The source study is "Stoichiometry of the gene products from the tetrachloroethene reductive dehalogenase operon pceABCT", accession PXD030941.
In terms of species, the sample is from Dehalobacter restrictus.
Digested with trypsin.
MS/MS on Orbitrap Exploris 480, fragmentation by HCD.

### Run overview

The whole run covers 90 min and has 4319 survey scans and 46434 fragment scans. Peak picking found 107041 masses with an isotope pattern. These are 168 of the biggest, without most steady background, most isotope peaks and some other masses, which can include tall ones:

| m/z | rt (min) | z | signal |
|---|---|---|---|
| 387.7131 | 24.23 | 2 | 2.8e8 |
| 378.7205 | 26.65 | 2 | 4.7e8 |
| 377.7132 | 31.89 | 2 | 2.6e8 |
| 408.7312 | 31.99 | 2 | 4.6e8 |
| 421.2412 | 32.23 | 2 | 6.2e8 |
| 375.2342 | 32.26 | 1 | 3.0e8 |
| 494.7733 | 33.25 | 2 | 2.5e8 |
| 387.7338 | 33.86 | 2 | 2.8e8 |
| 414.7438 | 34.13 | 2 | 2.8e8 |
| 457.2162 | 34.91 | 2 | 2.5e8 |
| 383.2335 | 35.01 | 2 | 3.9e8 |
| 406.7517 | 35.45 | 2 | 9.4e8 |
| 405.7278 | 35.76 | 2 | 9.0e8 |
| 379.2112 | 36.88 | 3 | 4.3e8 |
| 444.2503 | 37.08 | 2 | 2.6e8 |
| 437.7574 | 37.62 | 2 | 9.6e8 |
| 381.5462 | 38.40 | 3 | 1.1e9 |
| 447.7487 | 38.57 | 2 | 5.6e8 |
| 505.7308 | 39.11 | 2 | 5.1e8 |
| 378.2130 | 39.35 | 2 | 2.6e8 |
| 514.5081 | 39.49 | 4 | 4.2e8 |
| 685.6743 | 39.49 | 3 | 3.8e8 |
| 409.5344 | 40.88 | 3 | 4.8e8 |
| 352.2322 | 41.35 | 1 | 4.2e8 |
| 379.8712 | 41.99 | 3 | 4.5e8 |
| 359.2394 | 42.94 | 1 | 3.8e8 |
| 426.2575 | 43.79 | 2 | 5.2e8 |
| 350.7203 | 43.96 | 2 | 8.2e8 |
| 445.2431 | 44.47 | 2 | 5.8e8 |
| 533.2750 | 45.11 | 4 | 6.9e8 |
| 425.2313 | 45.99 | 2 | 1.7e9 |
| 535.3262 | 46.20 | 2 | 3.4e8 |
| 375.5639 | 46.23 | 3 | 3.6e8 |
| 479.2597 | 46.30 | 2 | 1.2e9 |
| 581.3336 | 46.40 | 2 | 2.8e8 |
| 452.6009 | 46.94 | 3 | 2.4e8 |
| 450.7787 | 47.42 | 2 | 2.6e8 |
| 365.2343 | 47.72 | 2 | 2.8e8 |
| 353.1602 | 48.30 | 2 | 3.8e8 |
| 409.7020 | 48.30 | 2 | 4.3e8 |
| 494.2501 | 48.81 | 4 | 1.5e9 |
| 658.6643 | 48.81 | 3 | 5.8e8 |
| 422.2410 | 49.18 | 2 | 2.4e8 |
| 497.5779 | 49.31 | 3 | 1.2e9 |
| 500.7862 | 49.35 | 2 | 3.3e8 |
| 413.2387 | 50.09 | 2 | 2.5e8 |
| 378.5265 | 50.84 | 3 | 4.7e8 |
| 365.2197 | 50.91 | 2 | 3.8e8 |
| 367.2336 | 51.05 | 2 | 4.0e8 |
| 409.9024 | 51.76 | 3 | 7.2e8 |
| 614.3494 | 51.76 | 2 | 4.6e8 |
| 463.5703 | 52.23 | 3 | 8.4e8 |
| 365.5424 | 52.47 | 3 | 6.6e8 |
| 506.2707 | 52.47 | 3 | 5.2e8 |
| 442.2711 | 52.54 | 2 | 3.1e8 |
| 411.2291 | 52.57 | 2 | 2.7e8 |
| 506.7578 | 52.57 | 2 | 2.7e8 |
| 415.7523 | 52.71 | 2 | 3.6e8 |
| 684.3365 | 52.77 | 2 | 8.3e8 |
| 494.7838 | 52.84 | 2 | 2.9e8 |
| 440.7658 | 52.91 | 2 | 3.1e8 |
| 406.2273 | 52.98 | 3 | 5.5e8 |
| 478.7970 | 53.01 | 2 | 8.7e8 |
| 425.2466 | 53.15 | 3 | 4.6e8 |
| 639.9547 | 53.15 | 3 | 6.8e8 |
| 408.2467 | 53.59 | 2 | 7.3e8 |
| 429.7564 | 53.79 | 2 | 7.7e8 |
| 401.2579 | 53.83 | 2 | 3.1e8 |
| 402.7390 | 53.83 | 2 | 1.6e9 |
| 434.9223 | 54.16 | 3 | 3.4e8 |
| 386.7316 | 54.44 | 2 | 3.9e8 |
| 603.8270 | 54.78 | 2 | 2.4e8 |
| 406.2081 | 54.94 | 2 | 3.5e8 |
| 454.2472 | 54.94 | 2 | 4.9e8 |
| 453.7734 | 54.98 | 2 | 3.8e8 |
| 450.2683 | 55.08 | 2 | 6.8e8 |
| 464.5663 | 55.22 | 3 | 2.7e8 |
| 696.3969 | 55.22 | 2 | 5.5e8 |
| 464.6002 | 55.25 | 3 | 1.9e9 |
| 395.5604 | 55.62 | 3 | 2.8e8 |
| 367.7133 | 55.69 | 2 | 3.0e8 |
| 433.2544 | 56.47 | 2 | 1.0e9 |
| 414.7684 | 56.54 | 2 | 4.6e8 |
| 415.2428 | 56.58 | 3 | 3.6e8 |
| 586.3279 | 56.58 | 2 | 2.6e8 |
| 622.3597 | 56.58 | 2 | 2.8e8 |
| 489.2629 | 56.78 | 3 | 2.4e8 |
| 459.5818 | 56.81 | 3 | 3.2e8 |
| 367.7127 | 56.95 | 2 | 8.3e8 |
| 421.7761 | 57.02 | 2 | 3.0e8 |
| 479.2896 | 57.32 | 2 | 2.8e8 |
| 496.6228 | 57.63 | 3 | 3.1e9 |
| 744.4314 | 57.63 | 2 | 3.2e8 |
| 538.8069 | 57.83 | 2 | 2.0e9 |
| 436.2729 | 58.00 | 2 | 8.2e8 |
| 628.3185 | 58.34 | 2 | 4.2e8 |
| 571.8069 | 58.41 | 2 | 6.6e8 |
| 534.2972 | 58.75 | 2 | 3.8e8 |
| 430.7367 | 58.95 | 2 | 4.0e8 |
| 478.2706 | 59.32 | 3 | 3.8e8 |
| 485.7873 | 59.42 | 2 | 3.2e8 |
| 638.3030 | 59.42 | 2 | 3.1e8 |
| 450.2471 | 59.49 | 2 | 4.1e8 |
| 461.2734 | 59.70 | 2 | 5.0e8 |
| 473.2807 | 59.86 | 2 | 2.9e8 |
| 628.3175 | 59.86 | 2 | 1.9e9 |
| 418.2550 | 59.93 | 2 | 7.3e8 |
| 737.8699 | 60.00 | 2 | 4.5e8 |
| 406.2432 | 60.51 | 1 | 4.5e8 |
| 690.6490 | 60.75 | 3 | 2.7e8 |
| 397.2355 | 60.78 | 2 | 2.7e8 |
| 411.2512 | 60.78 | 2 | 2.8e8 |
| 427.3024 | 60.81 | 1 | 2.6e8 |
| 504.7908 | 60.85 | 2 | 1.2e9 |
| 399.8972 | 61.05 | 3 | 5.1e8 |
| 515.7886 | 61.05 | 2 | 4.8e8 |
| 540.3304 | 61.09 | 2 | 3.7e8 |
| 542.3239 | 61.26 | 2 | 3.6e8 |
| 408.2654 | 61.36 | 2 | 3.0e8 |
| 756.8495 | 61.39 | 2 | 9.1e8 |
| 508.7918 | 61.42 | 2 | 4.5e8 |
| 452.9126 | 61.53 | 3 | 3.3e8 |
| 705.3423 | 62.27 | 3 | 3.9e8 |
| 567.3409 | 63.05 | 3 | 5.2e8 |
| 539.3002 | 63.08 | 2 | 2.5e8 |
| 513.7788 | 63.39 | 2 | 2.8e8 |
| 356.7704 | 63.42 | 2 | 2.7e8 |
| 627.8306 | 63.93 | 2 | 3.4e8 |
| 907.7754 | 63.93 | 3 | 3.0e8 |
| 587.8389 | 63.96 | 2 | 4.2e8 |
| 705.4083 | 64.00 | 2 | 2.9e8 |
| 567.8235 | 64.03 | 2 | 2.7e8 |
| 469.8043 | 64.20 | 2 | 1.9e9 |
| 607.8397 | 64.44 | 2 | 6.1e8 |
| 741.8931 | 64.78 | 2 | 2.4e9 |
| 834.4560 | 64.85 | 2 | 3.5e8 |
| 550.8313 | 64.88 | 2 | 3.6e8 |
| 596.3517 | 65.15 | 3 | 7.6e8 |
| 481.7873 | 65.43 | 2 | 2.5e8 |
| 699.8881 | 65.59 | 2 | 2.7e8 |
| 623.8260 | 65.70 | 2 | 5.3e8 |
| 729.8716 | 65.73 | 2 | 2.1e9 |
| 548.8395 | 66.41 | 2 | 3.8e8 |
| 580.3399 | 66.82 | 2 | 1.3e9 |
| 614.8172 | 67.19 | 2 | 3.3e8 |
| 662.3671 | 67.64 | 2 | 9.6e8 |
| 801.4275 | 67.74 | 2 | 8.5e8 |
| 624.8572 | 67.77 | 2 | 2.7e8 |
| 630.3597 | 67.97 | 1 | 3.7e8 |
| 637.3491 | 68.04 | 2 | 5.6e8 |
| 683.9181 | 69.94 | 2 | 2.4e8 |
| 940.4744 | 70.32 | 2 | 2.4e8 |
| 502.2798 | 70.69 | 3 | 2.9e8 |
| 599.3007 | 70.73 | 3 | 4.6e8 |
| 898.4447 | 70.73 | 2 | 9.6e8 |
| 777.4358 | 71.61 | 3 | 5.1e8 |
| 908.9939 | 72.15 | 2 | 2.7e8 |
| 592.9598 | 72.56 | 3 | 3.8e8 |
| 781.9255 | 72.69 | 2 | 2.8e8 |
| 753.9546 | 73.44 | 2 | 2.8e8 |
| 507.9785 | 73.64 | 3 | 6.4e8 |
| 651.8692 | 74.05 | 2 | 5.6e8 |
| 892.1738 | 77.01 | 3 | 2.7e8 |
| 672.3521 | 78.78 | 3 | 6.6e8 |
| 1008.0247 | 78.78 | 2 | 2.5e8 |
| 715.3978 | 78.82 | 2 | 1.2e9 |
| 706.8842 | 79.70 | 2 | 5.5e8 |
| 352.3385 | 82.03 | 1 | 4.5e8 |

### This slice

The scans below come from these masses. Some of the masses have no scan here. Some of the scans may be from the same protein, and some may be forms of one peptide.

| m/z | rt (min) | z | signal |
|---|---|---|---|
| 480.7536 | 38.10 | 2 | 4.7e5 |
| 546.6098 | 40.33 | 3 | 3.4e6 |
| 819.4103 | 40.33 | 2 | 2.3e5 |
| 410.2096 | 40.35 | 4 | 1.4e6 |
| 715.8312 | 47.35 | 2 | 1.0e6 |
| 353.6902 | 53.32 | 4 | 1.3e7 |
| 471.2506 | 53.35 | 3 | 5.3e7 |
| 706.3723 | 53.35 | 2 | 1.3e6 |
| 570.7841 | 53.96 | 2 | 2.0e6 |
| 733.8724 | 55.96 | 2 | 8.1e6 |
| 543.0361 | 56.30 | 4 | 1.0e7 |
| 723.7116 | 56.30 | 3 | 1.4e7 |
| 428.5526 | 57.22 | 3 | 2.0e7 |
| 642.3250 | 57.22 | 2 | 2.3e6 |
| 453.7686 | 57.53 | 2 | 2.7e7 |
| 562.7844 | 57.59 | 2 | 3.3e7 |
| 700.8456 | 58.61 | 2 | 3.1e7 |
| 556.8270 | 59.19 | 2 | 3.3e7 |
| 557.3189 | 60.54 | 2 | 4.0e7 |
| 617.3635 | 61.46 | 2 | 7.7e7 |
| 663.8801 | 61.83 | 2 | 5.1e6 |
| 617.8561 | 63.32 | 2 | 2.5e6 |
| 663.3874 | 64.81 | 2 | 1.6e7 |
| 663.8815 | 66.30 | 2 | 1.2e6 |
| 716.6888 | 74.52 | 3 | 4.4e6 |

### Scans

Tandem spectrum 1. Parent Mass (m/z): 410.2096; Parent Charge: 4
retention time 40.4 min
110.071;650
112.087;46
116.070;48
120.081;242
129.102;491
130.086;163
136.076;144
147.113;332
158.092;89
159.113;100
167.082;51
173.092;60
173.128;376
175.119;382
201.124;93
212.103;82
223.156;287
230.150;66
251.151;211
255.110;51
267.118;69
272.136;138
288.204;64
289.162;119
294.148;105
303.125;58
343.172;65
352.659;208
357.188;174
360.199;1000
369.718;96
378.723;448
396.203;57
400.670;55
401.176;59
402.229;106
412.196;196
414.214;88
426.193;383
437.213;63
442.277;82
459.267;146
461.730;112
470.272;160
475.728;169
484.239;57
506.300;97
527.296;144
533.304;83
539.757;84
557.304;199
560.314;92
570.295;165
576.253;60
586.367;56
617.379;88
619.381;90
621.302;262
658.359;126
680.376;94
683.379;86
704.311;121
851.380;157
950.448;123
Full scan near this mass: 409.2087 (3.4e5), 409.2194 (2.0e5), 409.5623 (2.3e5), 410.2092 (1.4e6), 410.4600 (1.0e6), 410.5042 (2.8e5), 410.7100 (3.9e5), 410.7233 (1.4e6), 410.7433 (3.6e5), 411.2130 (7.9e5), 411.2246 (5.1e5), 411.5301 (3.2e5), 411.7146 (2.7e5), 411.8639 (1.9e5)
Candidates, best first:
1. VSHDHQFVQTVANR [almost certain]
Annotation: 110.071 = Imm-H | 112.087 = Imm-R-17 | 120.081 = Imm-F | 158.092 = y_1-17 | 159.113 = a_2 | 173.128 = int(TV-28) | 175.119 = y_1 | 201.124 = int(TV) | 272.136 = y_2-17 | 289.162 = y_2 | 343.172 = y_3-17 | 352.659 = b_6^2 | 360.199 = y_3 | 426.193 = b_7^2 | 459.267 = y_4 | 475.728 = b_8^2 | 539.757 = b_9^2 | 560.314 = y_5 | 576.253 = b_5 | 704.311 = b_6 | 851.380 = b_7 | 950.448 = b_8

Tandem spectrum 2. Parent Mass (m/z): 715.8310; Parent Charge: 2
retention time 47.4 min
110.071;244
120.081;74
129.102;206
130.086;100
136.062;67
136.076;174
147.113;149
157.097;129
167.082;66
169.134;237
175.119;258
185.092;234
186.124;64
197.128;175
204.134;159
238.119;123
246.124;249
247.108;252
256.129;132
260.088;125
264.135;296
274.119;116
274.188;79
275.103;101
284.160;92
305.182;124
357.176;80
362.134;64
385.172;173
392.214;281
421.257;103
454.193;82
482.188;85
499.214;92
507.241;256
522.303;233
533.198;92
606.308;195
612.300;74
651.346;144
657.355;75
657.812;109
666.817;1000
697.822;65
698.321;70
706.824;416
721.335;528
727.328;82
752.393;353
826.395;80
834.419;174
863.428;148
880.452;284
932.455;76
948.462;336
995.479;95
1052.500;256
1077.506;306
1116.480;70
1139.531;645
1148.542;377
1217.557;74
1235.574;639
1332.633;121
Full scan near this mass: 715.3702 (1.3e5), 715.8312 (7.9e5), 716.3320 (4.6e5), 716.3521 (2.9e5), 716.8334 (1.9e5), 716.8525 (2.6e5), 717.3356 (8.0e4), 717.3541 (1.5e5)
Candidates, best first:
1. QYSGDQTETFVR [almost certain]
Annotation: 120.081 = Imm-F | 136.076 = Imm-Y | 175.119 = y_1 | 260.088 = int(SGD) | 264.135 = a_2 | 274.119 = b_2-18 | 274.188 = y_2 | 275.103 = b_2-17 | 362.134 = b_3-17 | 421.257 = y_3 | 522.303 = y_4 | 533.198 = b_5-18 | 651.346 = y_5 | 706.824 = precursor-18^2 | 752.393 = y_6 | 863.428 = y_7-17 | 880.452 = y_7 | 995.479 = y_8 | 1052.500 = y_9 | 1139.531 = y_10
Apparently also in the isolation window: VPSAENIDVDSTGK, charge 2, m/z 716.35; its peaks: 147.113 = y_1 | 197.128 = b_2 | 204.134 = y_2 | 284.160 = b_3 | 305.182 = y_3 | 392.214 = y_4 | 507.241 = y_5 | 606.308 = y_6 | 721.335 = y_7 | 826.395 = b_8 | 834.419 = y_8 | 948.462 = y_9 | 1077.506 = y_10 | 1148.542 = y_11 | 1235.574 = y_12 | 1332.633 = y_13

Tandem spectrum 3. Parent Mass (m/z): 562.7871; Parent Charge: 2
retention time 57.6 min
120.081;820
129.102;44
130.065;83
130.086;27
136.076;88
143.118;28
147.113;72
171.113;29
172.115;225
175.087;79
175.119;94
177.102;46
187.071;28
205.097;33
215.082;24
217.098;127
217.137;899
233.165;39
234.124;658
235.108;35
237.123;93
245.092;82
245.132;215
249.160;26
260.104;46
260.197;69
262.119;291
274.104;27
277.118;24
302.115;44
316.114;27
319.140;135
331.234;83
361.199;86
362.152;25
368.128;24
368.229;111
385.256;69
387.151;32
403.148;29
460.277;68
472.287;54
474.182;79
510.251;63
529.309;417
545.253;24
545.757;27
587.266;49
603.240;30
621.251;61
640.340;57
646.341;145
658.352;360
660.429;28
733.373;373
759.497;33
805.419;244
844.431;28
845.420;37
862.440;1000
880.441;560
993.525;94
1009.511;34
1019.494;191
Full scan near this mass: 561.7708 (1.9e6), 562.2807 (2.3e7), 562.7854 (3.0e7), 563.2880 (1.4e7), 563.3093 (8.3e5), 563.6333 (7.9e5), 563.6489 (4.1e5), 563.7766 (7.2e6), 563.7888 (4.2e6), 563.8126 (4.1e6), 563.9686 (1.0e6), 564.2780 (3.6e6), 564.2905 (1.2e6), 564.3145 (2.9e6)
Candidates, best first:
1. MLFSGEEALK [almost certain]
Annotation: 120.081 = Imm-F | 129.102 = y_1-18 | 130.086 = y_1-17 | 147.113 = y_1 | 187.071 = int(GE) | 217.098 = int(FS-18) | 217.137 = a_2 | 235.108 = int(FS) | 245.132 = b_2 | 260.197 = y_2 | 274.104 = int(SGE) | 316.114 = int(GEE) | 331.234 = y_3 | 387.151 = int(GEEA) | 403.148 = int(SGEE) | 460.277 = y_4 | 646.341 = y_6 | 733.373 = y_7 | 880.441 = y_8 | 993.525 = y_9
Apparently also in the isolation window: NFGFEGSPIR, charge 2, m/z 562.28; its peaks: 175.119 = y_1 | 262.119 = b_2 | 319.140 = b_3 | 385.256 = y_3 | 472.287 = y_4 | 529.309 = y_5 | 658.352 = y_6 | 805.419 = y_7 | 862.440 = y_8 | 1009.511 = y_9

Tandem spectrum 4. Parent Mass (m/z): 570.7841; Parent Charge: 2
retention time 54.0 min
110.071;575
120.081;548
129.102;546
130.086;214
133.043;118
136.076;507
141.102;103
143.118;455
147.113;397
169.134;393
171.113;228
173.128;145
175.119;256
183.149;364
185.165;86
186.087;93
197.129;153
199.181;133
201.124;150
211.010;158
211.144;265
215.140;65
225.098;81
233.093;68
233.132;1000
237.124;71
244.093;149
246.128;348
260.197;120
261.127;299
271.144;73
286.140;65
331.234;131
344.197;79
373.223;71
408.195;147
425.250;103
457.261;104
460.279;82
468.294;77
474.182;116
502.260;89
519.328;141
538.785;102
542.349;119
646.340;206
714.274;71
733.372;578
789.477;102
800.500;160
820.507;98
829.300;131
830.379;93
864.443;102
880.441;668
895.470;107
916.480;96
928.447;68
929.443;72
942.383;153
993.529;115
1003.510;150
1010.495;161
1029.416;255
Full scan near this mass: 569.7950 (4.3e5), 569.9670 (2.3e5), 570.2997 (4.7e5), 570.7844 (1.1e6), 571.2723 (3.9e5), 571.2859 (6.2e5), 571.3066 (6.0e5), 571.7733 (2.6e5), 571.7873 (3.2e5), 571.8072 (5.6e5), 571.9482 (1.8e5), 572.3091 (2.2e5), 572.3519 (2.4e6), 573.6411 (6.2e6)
Relative to scan 3, the neutral mass is about 15.99 Da heavier. Shared peaks include that scan's y_1, y_2, y_3, y_4, y_6, y_7, y_8 and y_9. Shifted by that mass: that scan's b_2 to 261.127.
Candidates, best first:
1. M(+15.99)LFSGEEALK [almost certain]
Annotation: 120.081 = Imm-F | 129.102 = y_1-18 | 130.086 = y_1-17 | 147.113 = y_1 | 197.129 = b_2-64 | 233.132 = a_2 | 260.197 = y_2 | 261.127 = b_2 | 331.234 = y_3 | 344.197 = b_3-64 | 408.195 = b_3 | 460.279 = y_4 | 538.785 = precursor-64^2 | 646.340 = y_6 | 733.372 = y_7 | 880.441 = y_8 | 993.529 = y_9

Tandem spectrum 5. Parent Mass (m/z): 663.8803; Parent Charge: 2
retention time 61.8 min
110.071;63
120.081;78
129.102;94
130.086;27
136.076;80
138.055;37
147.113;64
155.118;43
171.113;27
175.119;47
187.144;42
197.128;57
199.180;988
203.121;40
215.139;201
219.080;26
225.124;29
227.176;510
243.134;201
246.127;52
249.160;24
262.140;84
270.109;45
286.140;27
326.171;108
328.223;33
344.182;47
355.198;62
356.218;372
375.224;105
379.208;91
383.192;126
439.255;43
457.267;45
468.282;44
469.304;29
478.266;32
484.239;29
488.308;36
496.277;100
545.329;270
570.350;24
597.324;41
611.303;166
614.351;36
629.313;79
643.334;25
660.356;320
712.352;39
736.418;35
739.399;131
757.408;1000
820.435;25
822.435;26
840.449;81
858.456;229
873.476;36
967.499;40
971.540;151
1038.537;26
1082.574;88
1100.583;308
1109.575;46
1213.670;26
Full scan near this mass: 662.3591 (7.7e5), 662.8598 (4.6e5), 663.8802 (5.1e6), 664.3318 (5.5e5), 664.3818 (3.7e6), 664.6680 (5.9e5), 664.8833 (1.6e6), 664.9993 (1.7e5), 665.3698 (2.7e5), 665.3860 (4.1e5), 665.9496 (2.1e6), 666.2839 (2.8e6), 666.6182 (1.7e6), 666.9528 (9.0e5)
Candidates, best first:
1. IIEITPN(+0.98)GIIDK [almost certain]
Annotation: 129.102 = y_1-18 | 130.086 = y_1-17 | 147.113 = y_1 | 171.113 = int(GI) | 187.144 = int(IT-28) | 197.128 = int(IT-18) | 199.180 = a_2 | 215.139 = int(IT) | 225.124 = int(IE-18) | 227.176 = b_2 | 243.134 = int(IE) | 262.140 = y_2 | 270.109 = int(PN(+0.98)G) | 286.140 = int(N(+0.98)GI) | 326.171 = int(EIT-18) | 328.223 = a_3 | 344.182 = int(EIT) | 356.218 = b_3 | 375.224 = y_3 | 379.208 = y_7^2 | 383.192 = int(PN(+0.98)GI) | 457.267 = int(IEIT) | 469.304 = b_4 | 488.308 = y_4 | 496.277 = int(PN(+0.98)GII) | 545.329 = y_5 | 570.350 = b_5 | 611.303 = int(PN(+0.98)GIID) | 643.334 = y_6-17 | 660.356 = y_6 | 739.399 = y_7-18 | 757.408 = y_7 | 840.449 = y_8-18 | 858.456 = y_8 | 971.540 = y_9 | 1082.574 = y_10-18 | 1100.583 = y_10 | 1213.670 = y_11

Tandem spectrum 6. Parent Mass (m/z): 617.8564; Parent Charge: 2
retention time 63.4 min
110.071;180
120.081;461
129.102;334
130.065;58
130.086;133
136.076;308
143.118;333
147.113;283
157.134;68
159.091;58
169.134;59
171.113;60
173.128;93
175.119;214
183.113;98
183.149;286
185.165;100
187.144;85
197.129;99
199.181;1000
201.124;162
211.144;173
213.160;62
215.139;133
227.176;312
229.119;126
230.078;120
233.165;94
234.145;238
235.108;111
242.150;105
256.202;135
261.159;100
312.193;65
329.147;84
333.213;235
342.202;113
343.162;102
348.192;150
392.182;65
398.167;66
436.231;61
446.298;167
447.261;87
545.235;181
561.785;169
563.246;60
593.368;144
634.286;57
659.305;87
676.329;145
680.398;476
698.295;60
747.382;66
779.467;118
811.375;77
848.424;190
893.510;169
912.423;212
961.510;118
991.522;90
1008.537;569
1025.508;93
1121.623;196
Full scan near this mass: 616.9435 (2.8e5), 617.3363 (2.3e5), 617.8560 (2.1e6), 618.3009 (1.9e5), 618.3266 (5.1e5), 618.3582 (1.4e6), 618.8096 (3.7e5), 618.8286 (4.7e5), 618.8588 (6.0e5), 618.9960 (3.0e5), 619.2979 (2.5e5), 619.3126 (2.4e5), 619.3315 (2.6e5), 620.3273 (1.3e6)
Candidates, best first:
1. ILN(+0.98)NVSFIVSK [almost certain]
Annotation: 120.081 = Imm-F | 129.102 = y_1-18 | 130.086 = y_1-17 | 147.113 = y_1 | 185.165 = int(IV-28) | 199.181 = a_2 | 201.124 = int(LN(+0.98)-28) | 213.160 = int(IV) | 227.176 = b_2 | 229.119 = int(LN(+0.98)) | 230.078 = int(N(+0.98)N) | 233.165 = int(FI-28) | 234.145 = y_2 | 235.108 = int(SF) | 261.159 = int(FI) | 329.147 = int(N(+0.98)NV) | 333.213 = y_3 | 342.202 = b_3 | 343.162 = int(LN(+0.98)N) | 348.192 = int(SFI) | 446.298 = y_4 | 447.261 = y_8^2 | 593.368 = y_5 | 680.398 = y_6 | 779.467 = y_7 | 893.510 = y_8 | 1008.537 = y_9 | 1121.623 = y_10

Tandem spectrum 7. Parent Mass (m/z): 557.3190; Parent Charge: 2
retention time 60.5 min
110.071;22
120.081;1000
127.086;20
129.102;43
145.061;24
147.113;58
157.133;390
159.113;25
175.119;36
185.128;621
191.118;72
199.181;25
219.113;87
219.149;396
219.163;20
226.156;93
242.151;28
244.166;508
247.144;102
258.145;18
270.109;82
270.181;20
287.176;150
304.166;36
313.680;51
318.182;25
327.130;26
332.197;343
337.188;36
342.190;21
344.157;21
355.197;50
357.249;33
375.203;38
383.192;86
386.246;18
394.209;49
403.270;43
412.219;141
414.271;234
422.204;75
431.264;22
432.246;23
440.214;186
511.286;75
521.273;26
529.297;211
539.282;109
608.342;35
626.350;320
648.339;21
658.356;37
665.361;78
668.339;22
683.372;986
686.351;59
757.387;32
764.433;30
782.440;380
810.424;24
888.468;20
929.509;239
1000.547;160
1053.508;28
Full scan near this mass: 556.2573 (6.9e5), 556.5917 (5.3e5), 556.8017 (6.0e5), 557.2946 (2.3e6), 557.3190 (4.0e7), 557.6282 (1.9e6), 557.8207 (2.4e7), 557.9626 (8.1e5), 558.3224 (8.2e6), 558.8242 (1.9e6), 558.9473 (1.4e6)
Candidates, best first:
1. IAFVGPN(+0.98)GLPK [almost certain]
Annotation: 120.081 = Imm-F | 129.102 = y_1-18 | 147.113 = y_1 | 157.133 = a_2 | 185.128 = b_2 | 191.118 = int(AF-28) | 219.113 = int(AF) | 219.149 = int(FV-28) | 226.156 = y_2-18 | 244.166 = y_2 | 247.144 = int(FV) | 270.109 = int(GPN(+0.98)) | 304.166 = int(FVG) | 313.680 = y_6^2 | 318.182 = int(AFV) | 327.130 = int(GPN(+0.98)G) | 332.197 = b_3 | 342.190 = y_7^2 | 357.249 = y_3 | 375.203 = int(AFVG) | 383.192 = int(PN(+0.98)GL) | 403.270 = a_4 | 414.271 = y_4 | 431.264 = b_4 | 529.297 = y_5 | 626.350 = y_6 | 683.372 = y_7 | 757.387 = b_8 | 782.440 = y_8 | 929.509 = y_9 | 1000.547 = y_10

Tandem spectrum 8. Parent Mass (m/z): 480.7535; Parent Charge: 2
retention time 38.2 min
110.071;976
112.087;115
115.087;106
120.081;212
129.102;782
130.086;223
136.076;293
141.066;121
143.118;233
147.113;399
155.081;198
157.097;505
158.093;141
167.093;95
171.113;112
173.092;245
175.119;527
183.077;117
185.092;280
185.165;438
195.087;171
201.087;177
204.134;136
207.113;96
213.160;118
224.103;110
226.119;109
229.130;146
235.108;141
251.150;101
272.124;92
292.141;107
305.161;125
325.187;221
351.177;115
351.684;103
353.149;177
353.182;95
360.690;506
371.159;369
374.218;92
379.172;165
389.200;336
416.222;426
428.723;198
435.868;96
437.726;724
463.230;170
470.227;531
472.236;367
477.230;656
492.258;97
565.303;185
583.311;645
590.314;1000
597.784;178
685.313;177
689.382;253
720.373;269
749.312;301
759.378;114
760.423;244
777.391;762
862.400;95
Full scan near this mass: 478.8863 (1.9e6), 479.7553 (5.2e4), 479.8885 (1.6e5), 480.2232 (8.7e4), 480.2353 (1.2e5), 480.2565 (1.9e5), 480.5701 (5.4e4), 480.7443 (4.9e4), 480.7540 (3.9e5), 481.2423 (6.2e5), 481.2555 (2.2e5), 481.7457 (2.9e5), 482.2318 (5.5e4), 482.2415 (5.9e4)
Candidates, best first:
1. EAAVLSGGEK [almost certain]
Annotation: 129.102 = y_1-18 | 130.086 = y_1-17 | 147.113 = y_1 | 173.092 = a_2 | 183.077 = b_2-18 | 201.087 = b_2 | 272.124 = b_3 | 353.182 = b_4-18 | 472.236 = precursor-17^2 | 477.230 = y_5 | 590.314 = y_6 | 689.382 = y_7 | 760.423 = y_8

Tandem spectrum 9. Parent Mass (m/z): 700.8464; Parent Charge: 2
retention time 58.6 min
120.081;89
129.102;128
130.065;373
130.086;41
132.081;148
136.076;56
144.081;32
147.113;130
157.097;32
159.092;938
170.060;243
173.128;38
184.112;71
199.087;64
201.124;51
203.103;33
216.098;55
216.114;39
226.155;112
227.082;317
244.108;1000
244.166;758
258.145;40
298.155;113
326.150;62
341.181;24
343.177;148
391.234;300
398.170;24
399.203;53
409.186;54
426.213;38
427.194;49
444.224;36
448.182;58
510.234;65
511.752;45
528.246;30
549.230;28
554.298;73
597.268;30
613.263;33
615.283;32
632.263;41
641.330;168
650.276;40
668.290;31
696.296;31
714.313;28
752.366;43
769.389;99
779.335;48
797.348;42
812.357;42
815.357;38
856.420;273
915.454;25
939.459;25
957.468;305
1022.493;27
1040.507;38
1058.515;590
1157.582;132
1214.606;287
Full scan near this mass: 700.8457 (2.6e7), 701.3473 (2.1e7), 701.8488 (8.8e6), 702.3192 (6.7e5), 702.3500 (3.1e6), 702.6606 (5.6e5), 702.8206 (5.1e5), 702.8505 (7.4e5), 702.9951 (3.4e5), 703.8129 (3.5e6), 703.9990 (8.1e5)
Candidates, best first:
1. WGVTTSQSYFPK [almost certain]
Annotation: 120.081 = Imm-F | 129.102 = y_1-18 | 130.086 = y_1-17 | 136.076 = Imm-Y | 147.113 = y_1 | 157.097 = int(GV) | 159.092 = Imm-W | 173.128 = int(VT-28) | 201.124 = int(VT) | 203.103 = int(TT) | 216.098 = int(SQ) | 216.114 = a_2 | 226.155 = y_2-18 | 244.108 = b_2 | 244.166 = y_2 | 258.145 = int(GVT) | 343.177 = b_3 | 391.234 = y_3 | 398.170 = int(SYF) | 426.213 = b_4-18 | 444.224 = b_4 | 554.298 = y_4 | 641.330 = y_5 | 752.366 = y_6-17 | 769.389 = y_6 | 856.420 = y_7 | 939.459 = y_8-18 | 957.468 = y_8 | 1040.507 = y_9-18 | 1058.515 = y_9 | 1157.582 = y_10 | 1214.606 = y_11

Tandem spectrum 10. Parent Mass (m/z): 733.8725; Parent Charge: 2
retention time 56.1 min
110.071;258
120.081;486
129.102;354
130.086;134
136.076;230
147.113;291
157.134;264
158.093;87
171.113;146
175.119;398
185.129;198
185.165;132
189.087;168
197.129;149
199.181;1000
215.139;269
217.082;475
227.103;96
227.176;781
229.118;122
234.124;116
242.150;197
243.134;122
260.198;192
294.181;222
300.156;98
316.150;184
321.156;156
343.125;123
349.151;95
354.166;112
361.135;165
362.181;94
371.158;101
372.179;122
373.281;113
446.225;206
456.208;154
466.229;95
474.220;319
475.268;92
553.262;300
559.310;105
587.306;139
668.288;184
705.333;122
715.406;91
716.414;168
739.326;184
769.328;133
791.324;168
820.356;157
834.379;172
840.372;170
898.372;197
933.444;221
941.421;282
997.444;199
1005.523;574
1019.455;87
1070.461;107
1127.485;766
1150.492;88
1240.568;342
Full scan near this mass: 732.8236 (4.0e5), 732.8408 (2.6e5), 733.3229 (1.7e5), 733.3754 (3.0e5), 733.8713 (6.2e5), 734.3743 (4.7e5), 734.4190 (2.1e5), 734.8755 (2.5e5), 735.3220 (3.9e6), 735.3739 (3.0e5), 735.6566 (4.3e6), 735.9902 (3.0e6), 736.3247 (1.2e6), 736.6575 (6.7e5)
Candidates, best first:
1. ILIGETTADSGDFK [almost certain]
Annotation: 120.081 = Imm-F | 129.102 = y_1-18 | 130.086 = y_1-17 | 147.113 = y_1 | 199.181 = a_2 | 227.176 = b_2 | 294.181 = y_2 | 300.156 = int(IGE) | 466.229 = y_4 | 553.262 = y_5 | 668.288 = y_6 | 739.326 = y_7 | 840.372 = y_8 | 941.421 = y_9 | 1070.461 = y_10 | 1127.485 = y_11 | 1240.568 = y_12

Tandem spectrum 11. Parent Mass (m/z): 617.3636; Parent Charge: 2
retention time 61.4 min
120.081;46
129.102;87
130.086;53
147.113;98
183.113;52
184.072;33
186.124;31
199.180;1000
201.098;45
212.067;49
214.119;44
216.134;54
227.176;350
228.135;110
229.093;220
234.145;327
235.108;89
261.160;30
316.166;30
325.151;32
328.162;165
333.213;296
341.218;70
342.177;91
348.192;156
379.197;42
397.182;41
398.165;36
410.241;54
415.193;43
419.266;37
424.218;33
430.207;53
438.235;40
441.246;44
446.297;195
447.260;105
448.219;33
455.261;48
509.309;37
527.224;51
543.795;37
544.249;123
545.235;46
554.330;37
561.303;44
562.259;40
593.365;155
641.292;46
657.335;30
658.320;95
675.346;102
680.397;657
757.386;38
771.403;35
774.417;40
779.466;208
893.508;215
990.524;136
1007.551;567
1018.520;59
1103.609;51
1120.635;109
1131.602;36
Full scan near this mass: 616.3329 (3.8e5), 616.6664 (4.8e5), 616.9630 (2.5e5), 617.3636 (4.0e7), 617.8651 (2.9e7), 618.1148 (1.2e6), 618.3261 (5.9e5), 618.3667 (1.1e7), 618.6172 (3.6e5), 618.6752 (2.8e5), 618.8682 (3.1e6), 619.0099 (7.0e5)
Relative to scan 6, this peptide measures about 0.99 Da lighter. Recurring here: that scan's y_2, y_3, y_4, y_5, y_6, y_7, y_8 and y_8^2. Moved by the same mass: scan 6's b_3 to 341.218, y_9 to 1007.551, y_10 to 1120.635.
Candidates, best first:
1. ILNNVSFIVSK [almost certain]
Annotation: 120.081 = Imm-F | 129.102 = y_1-18 | 130.086 = y_1-17 | 147.113 = y_1 | 186.124 = int(NV-28) | 199.180 = a_2 | 201.098 = int(NN-28) | 214.119 = int(NV) | 216.134 = y_2-18 | 227.176 = b_2 | 228.135 = int(LN) | 229.093 = int(NN) | 234.145 = y_2 | 235.108 = int(SF) | 261.160 = int(FI) | 328.162 = int(NNV) | 333.213 = y_3 | 341.218 = b_3 | 342.177 = int(LNN) | 348.192 = int(SFI) | 415.193 = int(NNVS) | 438.235 = b_4-17 | 441.246 = int(LNNV) | 446.297 = y_4 | 447.260 = y_8^2 | 448.219 = int(NVSF) | 455.261 = b_4 | 554.330 = b_5 | 593.365 = y_5 | 680.397 = y_6 | 771.403 = b_7-17 | 779.466 = y_7 | 893.508 = y_8 | 990.524 = y_9-17 | 1007.551 = y_9 | 1103.609 = y_10-17 | 1120.635 = y_10

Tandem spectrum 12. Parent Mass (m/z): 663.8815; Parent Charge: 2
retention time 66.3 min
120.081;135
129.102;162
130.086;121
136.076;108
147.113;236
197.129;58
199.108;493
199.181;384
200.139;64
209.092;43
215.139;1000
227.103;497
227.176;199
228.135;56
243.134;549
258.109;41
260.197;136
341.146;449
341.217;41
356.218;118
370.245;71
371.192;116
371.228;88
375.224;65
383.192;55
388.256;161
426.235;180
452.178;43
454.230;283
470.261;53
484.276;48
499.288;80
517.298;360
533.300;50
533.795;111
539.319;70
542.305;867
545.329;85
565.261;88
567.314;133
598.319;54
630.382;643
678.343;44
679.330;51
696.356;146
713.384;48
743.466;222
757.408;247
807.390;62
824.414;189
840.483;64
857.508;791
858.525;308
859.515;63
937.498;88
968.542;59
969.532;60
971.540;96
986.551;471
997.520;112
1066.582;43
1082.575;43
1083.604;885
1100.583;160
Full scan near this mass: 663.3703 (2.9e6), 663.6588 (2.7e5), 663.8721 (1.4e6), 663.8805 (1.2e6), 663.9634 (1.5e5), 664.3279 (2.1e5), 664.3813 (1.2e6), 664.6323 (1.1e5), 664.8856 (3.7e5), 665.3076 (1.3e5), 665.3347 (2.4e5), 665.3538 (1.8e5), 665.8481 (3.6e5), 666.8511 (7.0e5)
The same precursor as scan 5, but 4 min later. The peaks in common include scan 5's b_2, b_3, y_1, y_3, y_5, y_7, y_9 and y_10.
Candidates, best first:
1. IIEITPN(+0.98)GIIDK [more likely than not]
Annotation: 129.102 = y_1-18 | 130.086 = y_1-17 | 147.113 = y_1 | 199.181 = a_2 | 227.176 = b_2 | 356.218 = b_3 | 375.224 = y_3 | 545.329 = y_5 | 757.408 = y_7 | 971.540 = y_9 | 1082.575 = y_10-18 | 1100.583 = y_10

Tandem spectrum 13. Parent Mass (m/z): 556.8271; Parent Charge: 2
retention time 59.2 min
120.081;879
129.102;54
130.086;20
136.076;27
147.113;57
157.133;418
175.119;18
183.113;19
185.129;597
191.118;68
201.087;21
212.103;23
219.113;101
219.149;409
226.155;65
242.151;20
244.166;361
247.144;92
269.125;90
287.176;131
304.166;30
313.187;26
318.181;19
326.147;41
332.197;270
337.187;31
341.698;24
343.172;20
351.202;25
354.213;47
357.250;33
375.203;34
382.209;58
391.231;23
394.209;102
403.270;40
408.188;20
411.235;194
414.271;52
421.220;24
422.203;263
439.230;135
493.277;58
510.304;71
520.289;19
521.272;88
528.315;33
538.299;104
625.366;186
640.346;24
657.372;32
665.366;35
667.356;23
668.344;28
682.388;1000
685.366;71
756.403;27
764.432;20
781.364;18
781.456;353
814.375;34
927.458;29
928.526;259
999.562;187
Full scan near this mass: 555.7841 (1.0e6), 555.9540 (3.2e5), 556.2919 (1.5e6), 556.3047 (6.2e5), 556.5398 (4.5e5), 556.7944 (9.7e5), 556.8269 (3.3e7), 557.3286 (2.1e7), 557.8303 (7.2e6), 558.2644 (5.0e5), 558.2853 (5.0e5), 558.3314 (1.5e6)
Against scan 7, this peptide measures about 0.98 Da lighter. Recurring here: scan 7's b_2, b_3, y_1, y_2, y_3 and y_4. Moved by the same mass, divided by the ion's charge: that scan's b_8 to 756.403, y_5 to 528.315, y_6 to 625.366, y_6^2 to 313.187, y_7 to 682.388.
Candidates, best first:
1. IAFVGPNGLPK [almost certain]
Annotation: 120.081 = Imm-F | 129.102 = y_1-18 | 130.086 = y_1-17 | 147.113 = y_1 | 157.133 = a_2 | 185.129 = b_2 | 191.118 = int(AF-28) | 212.103 = int(PN) | 219.113 = int(AF) | 219.149 = int(FV-28) | 226.155 = y_2-18 | 244.166 = y_2 | 247.144 = int(FV) | 269.125 = int(GPN) | 304.166 = int(FVG) | 313.187 = y_6^2 | 318.181 = int(AFV) | 326.147 = int(GPNG) | 332.197 = b_3 | 341.698 = y_7^2 | 357.250 = y_3 | 375.203 = int(AFVG) | 382.209 = int(PNGL) | 391.231 = y_8^2 | 414.271 = y_4 | 528.315 = y_5 | 625.366 = y_6 | 665.366 = y_7-17 | 682.388 = y_7 | 756.403 = b_8 | 764.432 = y_8-17 | 781.456 = y_8 | 928.526 = y_9 | 999.562 = y_10

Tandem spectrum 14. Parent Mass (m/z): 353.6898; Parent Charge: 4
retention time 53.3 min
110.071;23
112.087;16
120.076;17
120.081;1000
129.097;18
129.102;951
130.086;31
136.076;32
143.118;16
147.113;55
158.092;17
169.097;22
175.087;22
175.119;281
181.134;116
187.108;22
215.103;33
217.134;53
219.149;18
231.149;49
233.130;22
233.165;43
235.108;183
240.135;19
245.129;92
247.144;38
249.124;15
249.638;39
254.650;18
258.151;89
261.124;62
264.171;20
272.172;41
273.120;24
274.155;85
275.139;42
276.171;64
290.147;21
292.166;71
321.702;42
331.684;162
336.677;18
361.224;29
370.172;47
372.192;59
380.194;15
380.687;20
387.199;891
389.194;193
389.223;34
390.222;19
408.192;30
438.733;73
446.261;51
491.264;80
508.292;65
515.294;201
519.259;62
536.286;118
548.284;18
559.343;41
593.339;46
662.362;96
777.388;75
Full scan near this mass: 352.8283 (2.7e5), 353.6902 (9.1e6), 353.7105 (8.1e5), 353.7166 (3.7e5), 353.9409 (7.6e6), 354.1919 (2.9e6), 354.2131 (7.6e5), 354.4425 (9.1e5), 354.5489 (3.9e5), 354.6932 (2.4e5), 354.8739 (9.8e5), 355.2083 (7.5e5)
Candidates, best first:
1. KYPFVDFKPDR [almost certain]
Annotation: 112.087 = Imm-R-17 | 120.081 = Imm-F | 136.076 = Imm-Y | 158.092 = y_1-17 | 175.119 = y_1 | 187.108 = int(VD-28) | 215.103 = int(VD) | 217.134 = int(PF-28) | 219.149 = int(FV-28) | 233.130 = int(YP-28) | 245.129 = int(PF) | 247.144 = int(FV) | 249.638 = y_4-17^2 | 258.151 = y_4^2 | 261.124 = int(YP) | 264.171 = a_2 | 273.120 = y_2-17 | 274.155 = b_2-18 | 275.139 = b_2-17 | 276.171 = int(FK) | 290.147 = y_2 | 292.166 = b_2 | 331.684 = y_5^2 | 361.224 = a_3 | 370.172 = y_3-17 | 372.192 = b_3-17 | 380.194 = y_6-18^2 | 380.687 = y_6-17^2 | 387.199 = y_3 | 389.194 = y_6^2 | 408.192 = int(YPF) | 438.733 = y_7^2 | 508.292 = a_4 | 515.294 = y_4 | 519.259 = b_4-17 | 536.286 = b_4 | 662.362 = y_5 | 777.388 = y_6

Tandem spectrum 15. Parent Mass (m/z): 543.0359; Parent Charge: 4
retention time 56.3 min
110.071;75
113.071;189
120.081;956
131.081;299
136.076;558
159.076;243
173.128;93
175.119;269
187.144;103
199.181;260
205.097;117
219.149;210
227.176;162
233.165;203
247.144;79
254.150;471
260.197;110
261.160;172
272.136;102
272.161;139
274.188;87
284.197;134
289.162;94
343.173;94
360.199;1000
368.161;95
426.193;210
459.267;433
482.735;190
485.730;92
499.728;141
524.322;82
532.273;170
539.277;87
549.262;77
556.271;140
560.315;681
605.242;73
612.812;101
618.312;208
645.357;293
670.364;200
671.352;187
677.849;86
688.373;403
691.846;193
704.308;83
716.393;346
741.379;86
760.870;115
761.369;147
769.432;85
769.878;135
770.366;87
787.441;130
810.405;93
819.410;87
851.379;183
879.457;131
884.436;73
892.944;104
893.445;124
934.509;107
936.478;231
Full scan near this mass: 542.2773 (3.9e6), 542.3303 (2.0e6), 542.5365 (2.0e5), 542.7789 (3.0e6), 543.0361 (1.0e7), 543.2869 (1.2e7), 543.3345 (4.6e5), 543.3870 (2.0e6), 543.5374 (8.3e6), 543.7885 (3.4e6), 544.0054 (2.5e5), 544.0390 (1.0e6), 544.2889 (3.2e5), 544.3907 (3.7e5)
Against scan 1, this peptide measures about 531.31 Da heavier. Recurring here: scan 1's y_1, y_2, y_3, y_4 and y_5. Moved by the same mass, divided by the ion's charge: scan 1's b_6^2 to 618.312 (b_11^2 here), b_7^2 to 691.846 (b_12^2 here), b_8^2 to 741.379 (b_13^2 here).
Candidates, best first:
1. GTILFVSHDHQFVQTVANR [almost certain]
Annotation: 110.071 = Imm-H | 120.081 = Imm-F | 131.081 = a_2 | 159.076 = b_2 | 175.119 = y_1 | 199.181 = int(IL-28) | 219.149 = int(FV-28) | 227.176 = int(IL) | 233.165 = int(LF-28) | 247.144 = int(FV) | 254.150 = b_3-18 | 261.160 = int(LF) | 272.136 = y_2-17 | 272.161 = b_3 | 289.162 = y_2 | 343.173 = y_3-17 | 360.199 = y_3 | 459.267 = y_4 | 560.315 = y_5 | 618.312 = b_11^2 | 670.364 = y_6-18 | 671.352 = y_6-17 | 688.373 = y_6 | 691.846 = b_12^2 | 741.379 = b_13^2 | 760.870 = y_13-18^2 | 761.369 = y_13-17^2 | 769.432 = y_7-18 | 769.878 = y_13^2 | 787.441 = y_7 | 810.405 = y_14-18^2 | 819.410 = y_14^2 | 884.436 = y_15-17^2 | 892.944 = y_15^2 | 893.445 = y_15^2 M+1 | 934.509 = y_8
Apparently also in the isolation window: FGYALEEVR, charge 2, m/z 542.28; its peaks: 205.097 = b_2 | 274.188 = y_2 | 368.161 = b_3 | 532.273 = y_4 | 645.357 = y_5 | 716.393 = y_6 | 879.457 = y_7 | 936.478 = y_8

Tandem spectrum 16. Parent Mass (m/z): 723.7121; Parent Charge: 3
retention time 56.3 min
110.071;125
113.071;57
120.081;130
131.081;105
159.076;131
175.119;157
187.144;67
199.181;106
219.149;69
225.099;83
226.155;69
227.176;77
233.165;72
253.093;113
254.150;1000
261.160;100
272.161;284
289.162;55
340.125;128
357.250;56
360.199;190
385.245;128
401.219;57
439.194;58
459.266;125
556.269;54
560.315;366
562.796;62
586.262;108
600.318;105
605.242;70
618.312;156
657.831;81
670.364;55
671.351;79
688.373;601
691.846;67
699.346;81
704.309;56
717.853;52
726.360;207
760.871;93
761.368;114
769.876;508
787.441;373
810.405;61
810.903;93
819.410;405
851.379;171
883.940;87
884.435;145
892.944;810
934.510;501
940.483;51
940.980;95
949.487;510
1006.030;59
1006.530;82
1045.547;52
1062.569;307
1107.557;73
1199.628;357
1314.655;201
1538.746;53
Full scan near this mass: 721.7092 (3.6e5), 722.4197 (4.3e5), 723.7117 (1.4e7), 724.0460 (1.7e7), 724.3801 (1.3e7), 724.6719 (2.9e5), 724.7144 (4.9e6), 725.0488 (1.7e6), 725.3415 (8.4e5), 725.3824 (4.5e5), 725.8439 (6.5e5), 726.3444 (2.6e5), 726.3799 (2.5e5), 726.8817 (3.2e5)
The same neutral mass as scan 15, in a different charge state and at about the same time. The peaks in common include that scan's y_4, y_5, y_6, y_7, y_8, y_13^2, y_14^2 and y_15^2.
Candidates, best first:
1. GTILFVSHDHQFVQTVANR [almost certain]
Annotation: 110.071 = Imm-H | 120.081 = Imm-F | 131.081 = a_2 | 159.076 = b_2 | 175.119 = y_1 | 199.181 = int(IL-28) | 225.099 = int(SH) | 227.176 = int(IL) | 233.165 = int(LF-28) | 253.093 = int(HD) | 254.150 = b_3-18 | 261.160 = int(LF) | 272.161 = b_3 | 289.162 = y_2 | 340.125 = int(SHD) | 357.250 = a_4 | 360.199 = y_3 | 385.245 = b_4 | 439.194 = int(VSHD) | 459.266 = y_4 | 560.315 = y_5 | 600.318 = y_10^2 | 618.312 = b_11^2 | 657.831 = y_11^2 | 670.364 = y_6-18 | 671.351 = y_6-17 | 688.373 = y_6 | 691.846 = b_12^2 | 717.853 = y_12-17^2 | 726.360 = y_12^2 | 760.871 = y_13-18^2 | 761.368 = y_13-17^2 | 769.876 = y_13^2 | 787.441 = y_7 | 810.405 = y_14-18^2 | 810.903 = y_14-17^2 | 819.410 = y_14^2 | 883.940 = y_15-18^2 | 884.435 = y_15-17^2 | 892.944 = y_15^2 | 934.510 = y_8 | 940.483 = y_16-18^2 | 940.980 = b_17^2 | 949.487 = y_16^2 | 1006.030 = y_17^2 | 1006.530 = y_17^2 M+1 | 1045.547 = y_9-17 | 1062.569 = y_9 | 1107.557 = b_10 | 1199.628 = y_10 | 1314.655 = y_11 | 1538.746 = y_13

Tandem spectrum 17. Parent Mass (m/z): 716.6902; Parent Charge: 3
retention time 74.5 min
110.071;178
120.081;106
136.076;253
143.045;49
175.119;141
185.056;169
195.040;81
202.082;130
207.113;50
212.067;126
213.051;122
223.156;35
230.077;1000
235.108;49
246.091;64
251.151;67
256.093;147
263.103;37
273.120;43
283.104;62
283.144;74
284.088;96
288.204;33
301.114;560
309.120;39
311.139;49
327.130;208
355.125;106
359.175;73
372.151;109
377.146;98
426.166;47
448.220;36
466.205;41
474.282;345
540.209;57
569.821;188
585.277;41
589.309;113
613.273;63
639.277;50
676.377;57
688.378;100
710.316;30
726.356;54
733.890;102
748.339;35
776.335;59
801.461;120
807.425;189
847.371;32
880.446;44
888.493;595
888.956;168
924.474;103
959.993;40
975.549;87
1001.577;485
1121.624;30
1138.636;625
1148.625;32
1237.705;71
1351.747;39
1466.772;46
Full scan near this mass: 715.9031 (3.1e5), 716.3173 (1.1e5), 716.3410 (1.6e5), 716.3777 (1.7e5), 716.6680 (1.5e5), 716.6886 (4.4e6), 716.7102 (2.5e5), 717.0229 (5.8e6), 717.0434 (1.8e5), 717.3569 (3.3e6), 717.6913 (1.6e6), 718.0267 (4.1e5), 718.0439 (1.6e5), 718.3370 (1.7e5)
Candidates, best first:
1. DNAAYFDNVHLSLVDWLR [almost certain]
Annotation: 110.071 = Imm-H | 120.081 = Imm-F | 136.076 = Imm-Y | 175.119 = y_1 | 202.082 = a_2 | 207.113 = int(AY-28) | 212.067 = b_2-18 | 213.051 = b_2-17 | 223.156 = int(HL-28) | 230.077 = b_2 | 235.108 = int(AY) | 251.151 = int(HL) | 263.103 = int(FD) | 273.120 = a_3 | 283.104 = b_3-18 | 283.144 = int(YF-28) | 284.088 = b_3-17 | 288.204 = y_2 | 301.114 = b_3 | 311.139 = int(YF) | 355.125 = b_4-17 | 372.151 = b_4 | 377.146 = int(FDN) | 426.166 = int(YFD) | 466.205 = int(DNVH) | 474.282 = y_3 | 540.209 = int(YFDN) | 569.821 = y_9^2 | 589.309 = y_4 | 676.377 = y_11^2 | 688.378 = y_5 | 733.890 = y_12^2 | 801.461 = y_6 | 807.425 = y_13^2 | 880.446 = y_14-17^2 | 888.493 = y_7 | 888.956 = y_14^2 | 924.474 = y_15^2 | 959.993 = y_16^2 | 1001.577 = y_8 | 1138.636 = y_9 | 1237.705 = y_10 | 1351.747 = y_11 | 1466.772 = y_12

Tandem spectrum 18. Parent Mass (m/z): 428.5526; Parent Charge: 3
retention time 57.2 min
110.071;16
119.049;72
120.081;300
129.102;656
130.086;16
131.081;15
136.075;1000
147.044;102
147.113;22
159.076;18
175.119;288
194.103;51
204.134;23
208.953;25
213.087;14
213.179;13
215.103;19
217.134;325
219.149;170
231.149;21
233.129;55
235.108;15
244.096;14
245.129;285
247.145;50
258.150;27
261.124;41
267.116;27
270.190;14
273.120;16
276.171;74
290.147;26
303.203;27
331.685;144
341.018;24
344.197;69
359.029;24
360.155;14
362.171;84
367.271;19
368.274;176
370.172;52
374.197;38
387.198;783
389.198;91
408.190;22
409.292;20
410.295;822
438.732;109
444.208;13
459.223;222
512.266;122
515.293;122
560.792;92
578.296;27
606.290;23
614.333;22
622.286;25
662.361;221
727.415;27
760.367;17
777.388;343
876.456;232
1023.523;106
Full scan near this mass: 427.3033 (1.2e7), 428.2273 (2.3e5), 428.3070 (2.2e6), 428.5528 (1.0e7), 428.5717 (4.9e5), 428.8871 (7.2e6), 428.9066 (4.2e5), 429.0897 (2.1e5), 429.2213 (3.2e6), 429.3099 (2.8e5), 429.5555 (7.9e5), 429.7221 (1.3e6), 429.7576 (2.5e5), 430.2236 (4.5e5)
Relative to scan 14, this peptide measures about 128.09 Da lighter. Recurring here: scan 14's y_3, y_4, y_4^2, y_5, y_5^2, y_6, y_6^2 and y_7^2. Shifted by that mass: that scan's b_4 to 408.190 (b_3 here).
Candidates, best first:
1. YPFVDFKPDR [almost certain]
Annotation: 120.081 = Imm-F | 136.075 = Imm-Y | 175.119 = y_1 | 194.103 = y_3^2 | 213.087 = int(PD) | 215.103 = int(VD) | 217.134 = int(PF-28) | 219.149 = int(FV-28) | 233.129 = a_2 | 245.129 = int(PF) | 247.145 = int(FV) | 258.150 = y_4^2 | 261.124 = b_2 | 273.120 = y_2-17 | 276.171 = int(FK) | 290.147 = y_2 | 331.685 = y_5^2 | 344.197 = int(PFV) | 362.171 = int(FVD) | 370.172 = y_3-17 | 374.197 = y_9^3 | 387.198 = y_3 | 389.198 = y_6^2 | 408.190 = b_3 | 438.732 = y_7^2 | 459.223 = int(PFVD) | 512.266 = y_8^2 | 515.293 = y_4 | 560.792 = y_9^2 | 606.290 = int(PFVDF) | 622.286 = b_5 | 662.361 = y_5 | 760.367 = y_6-17 | 777.388 = y_6 | 876.456 = y_7 | 1023.523 = y_8

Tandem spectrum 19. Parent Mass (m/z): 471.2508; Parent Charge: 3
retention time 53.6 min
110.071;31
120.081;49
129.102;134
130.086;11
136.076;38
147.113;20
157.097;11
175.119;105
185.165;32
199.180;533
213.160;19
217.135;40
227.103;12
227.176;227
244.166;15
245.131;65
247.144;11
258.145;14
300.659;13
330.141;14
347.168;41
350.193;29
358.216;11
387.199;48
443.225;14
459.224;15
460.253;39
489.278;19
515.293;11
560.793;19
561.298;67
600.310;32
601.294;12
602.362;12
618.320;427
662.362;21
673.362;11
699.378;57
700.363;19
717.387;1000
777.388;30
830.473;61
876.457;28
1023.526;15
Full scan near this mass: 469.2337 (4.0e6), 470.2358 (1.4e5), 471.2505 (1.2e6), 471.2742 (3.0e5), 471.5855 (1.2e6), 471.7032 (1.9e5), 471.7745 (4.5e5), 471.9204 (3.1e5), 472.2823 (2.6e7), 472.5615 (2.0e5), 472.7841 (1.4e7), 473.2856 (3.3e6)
The same neutral mass as scan 14, at another charge and at about the same time. Shared peaks include scan 14's y_1, y_3, y_4, y_5 and y_6.
Candidates, best first:
1. KYPFVDFKPDR [almost certain]
Annotation: 120.081 = Imm-F | 136.076 = Imm-Y | 175.119 = y_1 | 387.199 = y_3 | 459.224 = int(PFVD) | 515.293 = y_4 | 560.793 = y_9^2 | 662.362 = y_5 | 777.388 = y_6 | 876.457 = y_7 | 1023.526 = y_8

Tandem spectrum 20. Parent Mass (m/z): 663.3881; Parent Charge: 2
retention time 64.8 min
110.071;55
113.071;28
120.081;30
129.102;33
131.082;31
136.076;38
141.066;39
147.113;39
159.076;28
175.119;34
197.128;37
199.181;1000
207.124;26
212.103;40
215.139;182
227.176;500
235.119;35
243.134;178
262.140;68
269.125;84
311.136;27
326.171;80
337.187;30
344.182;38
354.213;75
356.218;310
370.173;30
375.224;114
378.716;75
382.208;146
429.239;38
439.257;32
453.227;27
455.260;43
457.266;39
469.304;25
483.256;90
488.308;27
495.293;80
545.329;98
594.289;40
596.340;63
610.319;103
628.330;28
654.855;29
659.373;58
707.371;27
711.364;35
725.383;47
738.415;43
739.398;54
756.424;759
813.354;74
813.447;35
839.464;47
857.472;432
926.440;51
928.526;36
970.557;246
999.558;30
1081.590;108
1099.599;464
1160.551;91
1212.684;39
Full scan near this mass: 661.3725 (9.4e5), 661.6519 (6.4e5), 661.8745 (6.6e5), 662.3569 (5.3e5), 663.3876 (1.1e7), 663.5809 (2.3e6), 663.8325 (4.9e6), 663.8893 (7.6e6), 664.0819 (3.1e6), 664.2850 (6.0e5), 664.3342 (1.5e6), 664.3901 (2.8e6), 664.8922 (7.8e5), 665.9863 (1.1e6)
Against scan 5, this peptide measures about 0.98 Da lighter. Shared peaks include that scan's b_2, b_3, b_4, y_1, y_2, y_3, y_4 and y_5. Shifted by that mass, divided by the ion's charge: that scan's y_6 to 659.373, y_7 to 756.424, y_7^2 to 378.716, y_8 to 857.472, y_9 to 970.557.
Candidates, best first:
1. IIEITPNGIIDK [almost certain]
Annotation: 129.102 = y_1-18 | 147.113 = y_1 | 197.128 = int(IT-18) | 199.181 = a_2 | 212.103 = int(PN) | 215.139 = int(IT) | 227.176 = b_2 | 243.134 = int(IE) | 262.140 = y_2 | 269.125 = int(PNG) | 326.171 = int(EIT-18) | 344.182 = int(EIT) | 356.218 = b_3 | 370.173 = int(TPNG) | 375.224 = y_3 | 378.716 = y_7^2 | 382.208 = int(PNGI) | 429.239 = y_8^2 | 457.266 = int(IEIT) | 469.304 = b_4 | 488.308 = y_4 | 495.293 = int(PNGII) | 545.329 = y_5 | 610.319 = int(PNGIID) | 659.373 = y_6 | 738.415 = y_7-18 | 739.398 = y_7-17 | 756.424 = y_7 | 839.464 = y_8-18 | 857.472 = y_8 | 970.557 = y_9 | 1081.590 = y_10-18 | 1099.599 = y_10 | 1212.684 = y_11
Apparently also in the isolation window: GTQADLLIEHYHIPHISTGDMFR, charge 4, m/z 663.58; its peaks: 159.076 = b_2 | 175.119 = y_1 | 453.227 = y_3 | 813.354 = y_7 | 926.440 = y_8 | 1160.551 = y_10

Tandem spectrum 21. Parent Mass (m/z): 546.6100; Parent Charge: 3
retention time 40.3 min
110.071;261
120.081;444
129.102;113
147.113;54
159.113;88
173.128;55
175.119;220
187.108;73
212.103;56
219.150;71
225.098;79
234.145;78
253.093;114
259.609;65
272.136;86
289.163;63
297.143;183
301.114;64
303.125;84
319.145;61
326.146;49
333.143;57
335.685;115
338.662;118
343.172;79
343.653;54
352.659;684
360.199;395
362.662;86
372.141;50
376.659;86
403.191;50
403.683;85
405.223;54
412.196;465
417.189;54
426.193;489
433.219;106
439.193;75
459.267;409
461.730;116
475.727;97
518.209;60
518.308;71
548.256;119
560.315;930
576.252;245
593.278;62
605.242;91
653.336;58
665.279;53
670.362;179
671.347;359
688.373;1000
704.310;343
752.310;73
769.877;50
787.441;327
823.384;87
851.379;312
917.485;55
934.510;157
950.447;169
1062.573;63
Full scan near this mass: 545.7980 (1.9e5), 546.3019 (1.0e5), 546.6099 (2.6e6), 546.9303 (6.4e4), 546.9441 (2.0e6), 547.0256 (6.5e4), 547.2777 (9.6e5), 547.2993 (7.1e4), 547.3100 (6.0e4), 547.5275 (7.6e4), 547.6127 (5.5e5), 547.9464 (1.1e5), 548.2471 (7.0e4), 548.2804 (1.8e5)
Same neutral mass as scan 1, in a different charge state and at about the same time. Recurring here: scan 1's b_7^2, b_8, b_8^2, y_1, y_2, y_3, y_4 and y_5.
Candidates, best first:
1. VSHDHQFVQTVANR [almost certain]
Annotation: 110.071 = Imm-H | 120.081 = Imm-F | 159.113 = a_2 | 175.119 = y_1 | 187.108 = b_2 | 225.098 = int(SH) | 253.093 = int(HD) | 272.136 = y_2-17 | 289.163 = y_2 | 335.685 = y_6-18^2 | 343.172 = y_3-17 | 343.653 = b_6-18^2 | 352.659 = b_6^2 | 360.199 = y_3 | 417.189 = b_7-18^2 | 426.193 = b_7^2 | 439.193 = b_4 | 459.267 = y_4 | 475.727 = b_8^2 | 518.209 = int(HDHQ) | 548.256 = a_5 | 560.315 = y_5 | 576.252 = b_5 | 670.362 = y_6-18 | 671.347 = y_6-17 | 688.373 = y_6 | 704.310 = b_6 | 769.877 = y_13^2 | 787.441 = y_7 | 823.384 = a_7 | 851.379 = b_7 | 917.485 = y_8-17 | 934.510 = y_8 | 950.447 = b_8 | 1062.573 = y_9

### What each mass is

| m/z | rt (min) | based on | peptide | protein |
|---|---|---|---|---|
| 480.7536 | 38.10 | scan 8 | EAAVLSGGEK | ATP-binding cassette domain-containing protein (A0A857DH07) |
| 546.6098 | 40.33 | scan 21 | VSHDHQFVQTVANR | ATP-binding cassette domain-containing protein (A0A857DH07) |
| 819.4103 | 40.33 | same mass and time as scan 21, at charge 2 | VSHDHQFVQTVANR | ATP-binding cassette domain-containing protein (A0A857DH07) |
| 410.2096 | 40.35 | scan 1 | VSHDHQFVQTVANR | ATP-binding cassette domain-containing protein (A0A857DH07) |
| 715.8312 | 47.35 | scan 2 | QYSGDQTETFVR | ATP-binding cassette domain-containing protein (A0A857DH07) |
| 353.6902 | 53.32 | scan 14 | KYPFVDFKPDR | ATP-binding cassette domain-containing protein (A0A857DH07) |
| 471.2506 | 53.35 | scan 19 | KYPFVDFKPDR | ATP-binding cassette domain-containing protein (A0A857DH07) |
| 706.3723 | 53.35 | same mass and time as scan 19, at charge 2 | KYPFVDFKPDR | ATP-binding cassette domain-containing protein (A0A857DH07) |
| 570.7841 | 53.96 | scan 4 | M(+15.99)LFSGEEALK | ATP-binding cassette domain-containing protein (A0A857DH07) |
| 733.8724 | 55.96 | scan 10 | ILIGETTADSGDFK | ATP-binding cassette domain-containing protein (A0A857DH07) |
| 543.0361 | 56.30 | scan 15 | GTILFVSHDHQFVQTVANR | ATP-binding cassette domain-containing protein (A0A857DH07) |
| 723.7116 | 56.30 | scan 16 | GTILFVSHDHQFVQTVANR | ATP-binding cassette domain-containing protein (A0A857DH07) |
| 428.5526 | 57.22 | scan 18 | YPFVDFKPDR | ATP-binding cassette domain-containing protein (A0A857DH07) |
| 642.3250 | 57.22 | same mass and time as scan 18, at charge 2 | YPFVDFKPDR | ATP-binding cassette domain-containing protein (A0A857DH07) |
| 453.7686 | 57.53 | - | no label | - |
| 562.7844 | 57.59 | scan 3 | MLFSGEEALK | ATP-binding cassette domain-containing protein (A0A857DH07) |
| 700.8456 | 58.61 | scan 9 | WGVTTSQSYFPK | ATP-binding cassette domain-containing protein (A0A857DH07) |
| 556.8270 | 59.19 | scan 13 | IAFVGPNGLPK | ATP-binding cassette domain-containing protein (A0A857DH07) |
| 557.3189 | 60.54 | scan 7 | IAFVGPN(+0.98)GLPK | ATP-binding cassette domain-containing protein (A0A857DH07) |
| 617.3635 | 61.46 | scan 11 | ILNNVSFIVSK | ATP-binding cassette domain-containing protein (A0A857DH07) |
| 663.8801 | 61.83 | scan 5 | IIEITPN(+0.98)GIIDK | ATP-binding cassette domain-containing protein (A0A857DH07) |
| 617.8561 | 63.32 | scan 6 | ILN(+0.98)NVSFIVSK | ATP-binding cassette domain-containing protein (A0A857DH07) |
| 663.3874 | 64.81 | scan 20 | IIEITPNGIIDK | ATP-binding cassette domain-containing protein (A0A857DH07) |
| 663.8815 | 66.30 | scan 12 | IIEITPN(+0.98)GIIDK (uncertain) | ATP-binding cassette domain-containing protein (A0A857DH07), if the peptide is right |
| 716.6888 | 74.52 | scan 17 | DNAAYFDNVHLSLVDWLR | ATP-binding cassette domain-containing protein (A0A857DH07) |

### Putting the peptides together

- Scans 1, 2, 3, 4, 5, 6, 7, 8, 9, 10, 11, 13, 14, 15, 16, 17, 18, 19, 20 and 21: 13 peptides of ATP-binding cassette domain-containing protein (GQ588_08185, A0A857DH07). These scans cover residues 303-313, 334-344, 348-358, 364-419, 425-444 and 486-516 of its 539 residues. Scan 12 may belong here too.